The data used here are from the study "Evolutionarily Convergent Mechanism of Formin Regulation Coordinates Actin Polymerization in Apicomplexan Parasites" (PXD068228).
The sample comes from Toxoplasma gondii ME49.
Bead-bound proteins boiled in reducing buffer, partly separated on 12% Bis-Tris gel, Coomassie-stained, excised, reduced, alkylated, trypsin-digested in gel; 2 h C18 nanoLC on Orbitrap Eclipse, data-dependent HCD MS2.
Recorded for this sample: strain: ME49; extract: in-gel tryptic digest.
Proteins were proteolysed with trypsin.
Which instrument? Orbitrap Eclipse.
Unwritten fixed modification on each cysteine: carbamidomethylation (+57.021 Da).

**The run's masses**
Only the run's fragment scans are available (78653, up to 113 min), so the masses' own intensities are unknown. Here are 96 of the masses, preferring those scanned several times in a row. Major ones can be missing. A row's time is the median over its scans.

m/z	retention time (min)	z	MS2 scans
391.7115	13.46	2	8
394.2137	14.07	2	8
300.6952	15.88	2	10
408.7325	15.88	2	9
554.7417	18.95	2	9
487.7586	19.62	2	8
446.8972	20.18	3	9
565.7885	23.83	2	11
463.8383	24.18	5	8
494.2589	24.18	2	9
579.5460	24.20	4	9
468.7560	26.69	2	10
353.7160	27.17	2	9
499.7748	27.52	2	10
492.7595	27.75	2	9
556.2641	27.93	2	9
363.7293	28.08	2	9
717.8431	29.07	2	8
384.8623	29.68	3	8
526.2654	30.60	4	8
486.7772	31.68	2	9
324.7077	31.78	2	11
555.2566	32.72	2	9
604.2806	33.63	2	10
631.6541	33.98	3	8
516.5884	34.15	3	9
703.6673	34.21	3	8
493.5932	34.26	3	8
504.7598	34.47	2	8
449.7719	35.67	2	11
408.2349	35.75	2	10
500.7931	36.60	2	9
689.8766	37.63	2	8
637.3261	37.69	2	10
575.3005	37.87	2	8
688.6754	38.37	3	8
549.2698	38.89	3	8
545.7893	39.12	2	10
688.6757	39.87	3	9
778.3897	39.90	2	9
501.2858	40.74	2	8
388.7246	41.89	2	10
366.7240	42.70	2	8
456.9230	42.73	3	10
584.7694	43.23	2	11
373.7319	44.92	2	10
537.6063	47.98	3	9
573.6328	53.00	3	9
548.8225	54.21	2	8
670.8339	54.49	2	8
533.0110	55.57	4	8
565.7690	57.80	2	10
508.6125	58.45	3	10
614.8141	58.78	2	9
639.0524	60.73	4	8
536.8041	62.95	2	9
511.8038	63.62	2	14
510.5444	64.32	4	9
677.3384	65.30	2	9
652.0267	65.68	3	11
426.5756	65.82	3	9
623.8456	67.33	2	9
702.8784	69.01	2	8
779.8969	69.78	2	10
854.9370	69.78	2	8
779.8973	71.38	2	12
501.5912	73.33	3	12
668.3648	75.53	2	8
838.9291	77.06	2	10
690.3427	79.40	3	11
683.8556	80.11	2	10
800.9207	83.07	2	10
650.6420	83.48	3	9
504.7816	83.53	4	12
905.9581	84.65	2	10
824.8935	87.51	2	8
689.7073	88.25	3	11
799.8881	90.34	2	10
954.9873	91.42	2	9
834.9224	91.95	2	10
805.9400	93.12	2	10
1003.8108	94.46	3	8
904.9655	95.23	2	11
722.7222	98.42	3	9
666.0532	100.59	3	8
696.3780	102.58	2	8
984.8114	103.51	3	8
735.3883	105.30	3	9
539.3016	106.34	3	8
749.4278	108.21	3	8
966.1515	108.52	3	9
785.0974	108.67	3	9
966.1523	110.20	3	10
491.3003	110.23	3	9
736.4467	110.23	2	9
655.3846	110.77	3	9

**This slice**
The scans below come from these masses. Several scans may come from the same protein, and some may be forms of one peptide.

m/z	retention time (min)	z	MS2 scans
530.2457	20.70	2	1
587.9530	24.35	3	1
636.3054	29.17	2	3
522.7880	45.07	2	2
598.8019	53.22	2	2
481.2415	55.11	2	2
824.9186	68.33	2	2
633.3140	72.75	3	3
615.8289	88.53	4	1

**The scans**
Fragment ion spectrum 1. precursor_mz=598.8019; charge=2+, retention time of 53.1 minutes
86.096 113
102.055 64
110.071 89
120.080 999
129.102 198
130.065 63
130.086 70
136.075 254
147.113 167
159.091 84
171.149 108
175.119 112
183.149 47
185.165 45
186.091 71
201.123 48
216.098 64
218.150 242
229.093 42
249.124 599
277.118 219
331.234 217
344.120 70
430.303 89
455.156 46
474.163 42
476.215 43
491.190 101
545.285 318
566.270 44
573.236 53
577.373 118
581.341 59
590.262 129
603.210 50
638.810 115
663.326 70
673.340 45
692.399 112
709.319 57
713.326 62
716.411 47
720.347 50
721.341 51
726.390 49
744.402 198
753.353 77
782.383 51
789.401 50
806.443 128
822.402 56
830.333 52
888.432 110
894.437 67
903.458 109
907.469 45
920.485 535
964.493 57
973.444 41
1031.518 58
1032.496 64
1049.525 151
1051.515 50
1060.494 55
What each peak is: 86.10 imm. L/I, 102.06 imm. E, 120.08 imm. F, 129.10 y1-H2O, 130.09 y1-NH3, 147.11 y1, 201.12 y2-NH3, 218.15 y2, 229.09 int(NN), 249.12 a2, 277.12 b2, 331.23 y3, 344.12 int(NND), 430.30 y4, 476.22 int(NDFV), 491.19 int(NNDF), 577.37 y5, 603.21 b5-NH3, 692.40 y6, 806.44 y7, 903.46 y8-NH3, 920.49 y8, 1031.52 y9-H2O, 1049.53 y9
First choice: FENNDFVIAK, confident, 99%
Probable co-eluting peptide: RGPEEGSPYLEEEFR, charge 3, m/z 598.95; its peaks: 175.12 y1, 709.32 y5, 713.33 b7, 822.40 y6, 973.44 b9

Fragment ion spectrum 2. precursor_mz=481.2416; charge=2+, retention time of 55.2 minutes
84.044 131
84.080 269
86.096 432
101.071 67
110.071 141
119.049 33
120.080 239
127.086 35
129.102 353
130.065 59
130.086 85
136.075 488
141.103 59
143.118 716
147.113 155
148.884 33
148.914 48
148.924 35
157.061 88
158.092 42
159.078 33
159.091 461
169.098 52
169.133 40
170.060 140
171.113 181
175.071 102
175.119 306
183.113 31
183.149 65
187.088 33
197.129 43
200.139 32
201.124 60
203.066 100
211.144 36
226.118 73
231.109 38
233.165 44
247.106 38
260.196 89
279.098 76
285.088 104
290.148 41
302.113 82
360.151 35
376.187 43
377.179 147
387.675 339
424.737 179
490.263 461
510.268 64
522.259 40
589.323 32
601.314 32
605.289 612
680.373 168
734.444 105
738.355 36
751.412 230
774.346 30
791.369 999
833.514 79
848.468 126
What each peak is: 86.10 imm. L/I, 143.12 a2, 158.09 y1-NH3, 159.09 imm. W, 171.11 b2, 175.07 int(SD-CO), 175.12 y1, 183.11 int(LS-H2O), 201.12 int(LS), 203.07 int(SD), 290.15 y2, 302.11 int(WD), 360.15 y3-NH3, 377.18 y3, 387.68 y6-NH3²⁺, 490.26 y4, 605.29 y5, 774.35 y6-NH3, 791.37 y6
First choice: AVWDLSDR, confident, 99%

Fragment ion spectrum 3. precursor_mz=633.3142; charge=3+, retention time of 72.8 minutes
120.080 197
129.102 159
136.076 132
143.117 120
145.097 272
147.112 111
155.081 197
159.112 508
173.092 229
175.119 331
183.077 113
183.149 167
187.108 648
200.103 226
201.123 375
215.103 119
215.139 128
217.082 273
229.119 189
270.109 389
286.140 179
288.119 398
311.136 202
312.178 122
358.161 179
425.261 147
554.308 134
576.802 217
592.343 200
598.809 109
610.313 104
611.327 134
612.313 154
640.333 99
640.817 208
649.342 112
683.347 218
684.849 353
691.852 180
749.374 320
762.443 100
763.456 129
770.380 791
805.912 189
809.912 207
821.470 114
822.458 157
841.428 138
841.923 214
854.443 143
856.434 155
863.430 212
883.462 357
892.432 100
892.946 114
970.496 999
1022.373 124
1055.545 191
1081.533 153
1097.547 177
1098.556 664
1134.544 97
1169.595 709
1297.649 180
What each peak is: 145.10 a2, 155.08 b2-H2O, 173.09 b2, 175.12 y1, 200.10 int(AQ), 201.12 int(SL), 217.08 int(TD), 229.12 int(DL), 270.11 b3-H2O, 288.12 b3, 312.18 y2, 358.16 int(DLE), 425.26 y3, 554.31 y4, 640.82 y11-NH3²⁺, 683.35 y5, 684.85 y12²⁺, 749.37 y13²⁺, 770.38 y6, 805.91 y14²⁺, 863.43 y15²⁺, 883.46 y7, 970.50 y8, 1081.53 y9-NH3, 1098.56 y9, 1169.60 y10, 1297.65 y11
First choice: ATDLEAQAQSLSEELHR, confident, 99%

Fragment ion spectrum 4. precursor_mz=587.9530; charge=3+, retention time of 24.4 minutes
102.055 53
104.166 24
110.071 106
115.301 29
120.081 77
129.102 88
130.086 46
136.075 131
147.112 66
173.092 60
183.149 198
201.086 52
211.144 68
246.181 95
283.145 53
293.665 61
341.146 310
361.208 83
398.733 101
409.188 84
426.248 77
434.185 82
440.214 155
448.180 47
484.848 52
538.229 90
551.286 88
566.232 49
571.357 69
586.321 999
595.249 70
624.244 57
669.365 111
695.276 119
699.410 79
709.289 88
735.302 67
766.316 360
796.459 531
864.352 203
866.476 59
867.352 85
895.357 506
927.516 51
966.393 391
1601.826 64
What each peak is: 102.06 imm. E, 110.07 imm. H, 129.10 y1-H2O, 130.09 y1-NH3, 147.11 y1, 173.09 a2, 183.15 int(PL-CO), 201.09 b2, 211.14 int(PL), 246.18 y2, 293.67 y5²⁺, 341.15 int(PQD), 361.21 y3, 398.73 y7²⁺, 409.19 b4, 440.21 int(PQDV), 448.18 b10²⁺, 538.23 b5, 551.29 int(PLPQD), 586.32 y5, 595.25 b6, 699.41 y6, 709.29 b8, 766.32 b9, 796.46 y7, 895.36 b10, 966.39 b11
First choice: AEAHEGGGGEAPLPQDVK, confident, 99%

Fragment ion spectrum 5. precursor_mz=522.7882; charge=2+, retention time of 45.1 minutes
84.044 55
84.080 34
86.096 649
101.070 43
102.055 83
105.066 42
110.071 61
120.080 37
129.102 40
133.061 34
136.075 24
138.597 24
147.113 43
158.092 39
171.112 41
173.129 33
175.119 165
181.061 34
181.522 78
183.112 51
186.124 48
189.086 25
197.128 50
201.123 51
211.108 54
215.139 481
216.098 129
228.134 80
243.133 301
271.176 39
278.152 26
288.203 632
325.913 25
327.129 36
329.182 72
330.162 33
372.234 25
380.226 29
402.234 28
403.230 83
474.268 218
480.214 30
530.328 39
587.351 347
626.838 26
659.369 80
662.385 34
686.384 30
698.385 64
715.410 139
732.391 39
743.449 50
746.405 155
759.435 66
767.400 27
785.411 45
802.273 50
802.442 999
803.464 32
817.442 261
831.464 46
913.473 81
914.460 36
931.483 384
What each peak is: 84.04 imm. E-H2O, 86.10 imm. L/I, 101.07 imm. Q, 102.06 imm. E, 158.09 y1-NH3, 175.12 y1, 215.14 a2, 216.10 int(SQ), 243.13 b2, 271.18 y2-NH3, 288.20 y2, 329.18 int(SQL), 330.16 b3, 403.23 y3, 474.27 y4, 587.35 y5, 698.39 y6-NH3, 715.41 y6, 785.41 y7-NH3, 802.44 y7, 913.47 y8-H2O, 914.46 y8-NH3, 931.48 y8
First choice: LESQLADLR, confident, 99%

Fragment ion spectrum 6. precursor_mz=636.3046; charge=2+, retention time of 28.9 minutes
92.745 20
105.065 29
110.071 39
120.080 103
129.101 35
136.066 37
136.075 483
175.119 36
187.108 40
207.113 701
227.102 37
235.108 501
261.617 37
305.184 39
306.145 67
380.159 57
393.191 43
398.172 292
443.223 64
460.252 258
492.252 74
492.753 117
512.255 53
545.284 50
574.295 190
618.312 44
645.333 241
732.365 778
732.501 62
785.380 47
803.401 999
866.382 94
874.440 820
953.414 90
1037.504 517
What each peak is: 120.08 imm. F, 136.08 imm. Y, 175.12 y1, 207.11 a2, 235.11 b2, 306.15 int(YAA), 380.16 b3-H2O, 398.17 b3, 443.22 y4-NH3, 460.25 y4, 574.30 y5, 645.33 y6, 732.37 y7, 803.40 y8, 874.44 y9, 1037.50 y10
First choice: SFYAASANPSTR, confident, 99%

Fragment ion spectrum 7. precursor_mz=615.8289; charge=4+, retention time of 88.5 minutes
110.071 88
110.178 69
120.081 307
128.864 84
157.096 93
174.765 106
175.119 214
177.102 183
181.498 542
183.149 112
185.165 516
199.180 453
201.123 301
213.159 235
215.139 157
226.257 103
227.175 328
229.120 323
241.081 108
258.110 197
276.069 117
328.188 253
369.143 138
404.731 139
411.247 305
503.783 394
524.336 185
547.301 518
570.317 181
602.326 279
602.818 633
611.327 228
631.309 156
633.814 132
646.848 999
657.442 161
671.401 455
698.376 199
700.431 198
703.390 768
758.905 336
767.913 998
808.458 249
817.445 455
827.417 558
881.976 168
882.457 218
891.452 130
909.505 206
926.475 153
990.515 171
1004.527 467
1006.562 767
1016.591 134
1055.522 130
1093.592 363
What each peak is: 110.07 imm. H, 120.08 imm. F, 175.12 y1, 185.17 a2, 201.12 int(DL-CO), 213.16 b2, 229.12 int(DL), 258.11 int(EQ), 328.19 b3, 404.73 y6²⁺, 411.25 y3, 503.78 y8²⁺, 524.34 y4, 547.30 y9²⁺, 570.32 b5, 602.33 y10-H2O²⁺, 602.82 y10-NH3²⁺, 611.33 y10²⁺, 646.85 y11²⁺, 671.40 y5, 698.38 b6, 703.39 y12²⁺, 758.91 y13-H2O²⁺, 767.91 y13²⁺, 808.46 y6, 817.45 y14²⁺, 827.42 b7, 881.98 y15²⁺, 909.51 y7, 926.48 b8, 1006.56 y8, 1055.52 b9, 1093.59 y9
First choice: LVDLEQEVELAQSPTHFIHVR, confident, 99%

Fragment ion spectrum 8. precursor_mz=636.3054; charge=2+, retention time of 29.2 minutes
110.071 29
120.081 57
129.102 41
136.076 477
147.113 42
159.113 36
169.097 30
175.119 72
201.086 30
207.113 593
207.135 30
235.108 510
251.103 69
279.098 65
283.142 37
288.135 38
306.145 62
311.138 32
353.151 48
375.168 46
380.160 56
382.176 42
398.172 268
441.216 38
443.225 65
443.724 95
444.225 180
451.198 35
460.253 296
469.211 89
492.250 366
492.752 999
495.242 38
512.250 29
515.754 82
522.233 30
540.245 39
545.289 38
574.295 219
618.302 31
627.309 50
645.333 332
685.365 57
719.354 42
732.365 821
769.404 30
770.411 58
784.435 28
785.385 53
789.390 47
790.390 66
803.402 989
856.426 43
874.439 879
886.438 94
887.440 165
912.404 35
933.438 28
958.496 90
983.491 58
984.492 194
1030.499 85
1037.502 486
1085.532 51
The same precursor as scan 6 and at about the same time. Recurring here: scan 6's y1, y4, y5, y6, y7, y8, y9 and y10.
What each peak is: 120.08 imm. F, 136.08 imm. Y, 175.12 y1, 207.11 a2, 235.11 b2, 283.14 int(ANP), 306.15 int(YAA), 311.14 int(FY), 380.16 b3-H2O, 382.18 int(FYA), 398.17 b3, 441.22 a4, 443.23 y4-NH3, 451.20 b4-H2O, 460.25 y4, 469.21 b4, 512.25 a5, 522.23 b5-H2O, 540.25 b5, 574.30 y5, 645.33 y6, 732.37 y7, 785.39 y8-H2O, 803.40 y8, 856.43 y9-H2O, 874.44 y9, 1037.50 y10
First choice: SFYAASANPSTR, confident, 99%

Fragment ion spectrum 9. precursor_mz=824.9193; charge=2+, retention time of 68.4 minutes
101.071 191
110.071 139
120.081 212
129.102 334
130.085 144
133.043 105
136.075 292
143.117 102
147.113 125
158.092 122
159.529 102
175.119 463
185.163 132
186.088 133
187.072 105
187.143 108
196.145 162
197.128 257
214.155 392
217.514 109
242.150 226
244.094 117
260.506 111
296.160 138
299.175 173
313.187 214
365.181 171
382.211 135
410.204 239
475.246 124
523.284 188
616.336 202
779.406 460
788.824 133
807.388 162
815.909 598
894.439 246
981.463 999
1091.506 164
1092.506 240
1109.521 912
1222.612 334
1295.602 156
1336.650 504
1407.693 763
What each peak is: 101.07 a1, 136.08 imm. Y, 158.09 y1-NH3, 175.12 y1, 186.09 int(AN), 214.16 a2, 242.15 b2, 296.16 b3-NH3, 313.19 b3, 410.20 b4-NH3, 523.28 b5-NH3, 616.34 y5, 779.41 y6, 815.91 p-H2O²⁺, 894.44 y7, 981.46 y8, 1091.51 y9-H2O, 1109.52 y9, 1222.61 y10, 1336.65 y11, 1407.69 y12
First choice: QLANLQSDYEALQR, confident, 99%

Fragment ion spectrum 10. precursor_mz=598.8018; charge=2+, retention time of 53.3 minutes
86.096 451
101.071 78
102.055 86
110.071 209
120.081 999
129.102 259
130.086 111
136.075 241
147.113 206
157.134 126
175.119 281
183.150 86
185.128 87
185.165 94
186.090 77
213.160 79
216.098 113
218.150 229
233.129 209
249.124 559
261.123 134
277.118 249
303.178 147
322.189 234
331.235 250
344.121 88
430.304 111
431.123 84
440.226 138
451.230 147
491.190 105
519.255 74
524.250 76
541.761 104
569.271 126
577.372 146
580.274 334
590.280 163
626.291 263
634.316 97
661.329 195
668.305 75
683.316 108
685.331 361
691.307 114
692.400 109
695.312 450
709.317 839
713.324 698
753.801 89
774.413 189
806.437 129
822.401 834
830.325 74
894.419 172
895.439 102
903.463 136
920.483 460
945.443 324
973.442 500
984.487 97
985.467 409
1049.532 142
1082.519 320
Same precursor as scan 1 and at about the same time. Shared peaks include scan 1's y2, y3, y4, y5, y6, y7, y8 and y9.
What each peak is: 86.10 imm. L/I, 102.06 imm. E, 120.08 imm. F, 129.10 y1-H2O, 130.09 y1-NH3, 147.11 y1, 218.15 y2, 249.12 a2, 277.12 b2, 331.24 y3, 344.12 int(NND), 430.30 y4, 491.19 int(NNDF), 577.37 y5, 692.40 y6, 806.44 y7, 903.46 y8-NH3, 920.48 y8, 1049.53 y9
First choice: FENNDFVIAK, confident, 99%
Probable co-eluting peptide: RGPEEGSPYLEEEFR, charge 3, m/z 598.95; its peaks: 175.12 y1, 322.19 y2, 440.23 b4, 451.23 y3, 569.27 b5, 580.27 y4, 626.29 b6, 709.32 y5, 713.32 b7, 822.40 y6, 973.44 b9, 985.47 y7, 1082.52 y8

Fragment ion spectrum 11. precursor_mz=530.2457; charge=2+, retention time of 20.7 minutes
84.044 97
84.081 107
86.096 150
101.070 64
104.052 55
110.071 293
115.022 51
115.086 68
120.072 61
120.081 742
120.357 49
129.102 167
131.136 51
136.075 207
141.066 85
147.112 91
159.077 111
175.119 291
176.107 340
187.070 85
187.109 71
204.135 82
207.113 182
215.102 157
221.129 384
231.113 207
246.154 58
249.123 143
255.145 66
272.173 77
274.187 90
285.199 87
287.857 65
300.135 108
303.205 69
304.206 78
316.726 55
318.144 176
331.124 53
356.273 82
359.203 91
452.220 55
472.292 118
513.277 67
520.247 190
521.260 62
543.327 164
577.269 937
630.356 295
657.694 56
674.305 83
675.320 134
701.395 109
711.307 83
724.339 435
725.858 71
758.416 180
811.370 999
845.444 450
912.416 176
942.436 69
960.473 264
What each peak is: 120.08 imm. F, 175.12 y1, 221.13 a2, 231.11 b2-H2O, 249.12 b2, 318.14 b3-H2O, 520.25 y6, 577.27 y7, 724.34 y8, 811.37 y9, 912.42 y10
First choice: FTSFGGGSGSR, confident, 99%

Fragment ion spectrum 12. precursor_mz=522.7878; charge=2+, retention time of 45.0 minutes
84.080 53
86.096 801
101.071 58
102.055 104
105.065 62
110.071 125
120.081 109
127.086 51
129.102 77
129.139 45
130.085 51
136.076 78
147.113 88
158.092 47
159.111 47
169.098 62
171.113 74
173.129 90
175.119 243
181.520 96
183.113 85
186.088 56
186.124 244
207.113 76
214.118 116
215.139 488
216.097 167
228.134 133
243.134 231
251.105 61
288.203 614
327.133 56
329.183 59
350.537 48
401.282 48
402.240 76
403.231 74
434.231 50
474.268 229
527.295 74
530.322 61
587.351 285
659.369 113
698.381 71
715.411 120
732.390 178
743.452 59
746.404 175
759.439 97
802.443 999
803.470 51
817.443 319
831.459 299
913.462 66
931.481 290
The same precursor as scan 5 and at about the same time. Recurring here: scan 5's y1, y2, y3, y4, y5, y6, y7 and y8.
What each peak is: 86.10 imm. L/I, 101.07 imm. Q, 102.06 imm. E, 158.09 y1-NH3, 175.12 y1, 215.14 a2, 216.10 int(SQ), 243.13 b2, 288.20 y2, 329.18 int(SQL), 403.23 y3, 474.27 y4, 587.35 y5, 698.38 y6-NH3, 715.41 y6, 802.44 y7, 931.48 y8
First choice: LESQLADLR, confident, 99%

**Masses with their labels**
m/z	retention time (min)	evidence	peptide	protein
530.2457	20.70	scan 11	FTSFGGGSGSR	Uncharacterized protein (S8ERD7)
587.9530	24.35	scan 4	AEAHEGGGGEAPLPQDVK	Uncharacterized protein (S8ERD7)
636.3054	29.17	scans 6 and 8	SFYAASANPSTR	Zinc finger (CCCH type) motif-containing protein (S8GBL0)
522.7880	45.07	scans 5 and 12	LESQLADLR	Uncharacterized protein (S8ERD7)
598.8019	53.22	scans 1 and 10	FENNDFVIAK	Zinc finger (CCCH type) motif-containing protein (S8GBL0)
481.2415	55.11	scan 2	AVWDLSDR	Uncharacterized protein (S8ERD7)
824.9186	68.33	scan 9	QLANLQSDYEALQR	Uncharacterized protein (S8ERD7)
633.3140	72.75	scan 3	ATDLEAQAQSLSEELHR	Uncharacterized protein (S8ERD7)
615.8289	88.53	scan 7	LVDLEQEVELAQSPTHFIHVR	Uncharacterized protein (S8ERD7)

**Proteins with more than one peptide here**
- Scans 1, 6, 8 and 10: 2 peptides of Zinc finger (CCCH type) motif-containing protein (TGME49_256820, S8GBL0). These scans cover residues 395-406 and 694-703 of its 899 residues.
- Scans 2, 3, 4, 5, 7, 9, 11 and 12: 7 peptides of Uncharacterized protein (TGME49_313480, S8ERD7). These scans cover residues 4-14, 92-105, 157-177, 257-273, 281-289, 297-314 and 326-333 of its 1381 residues.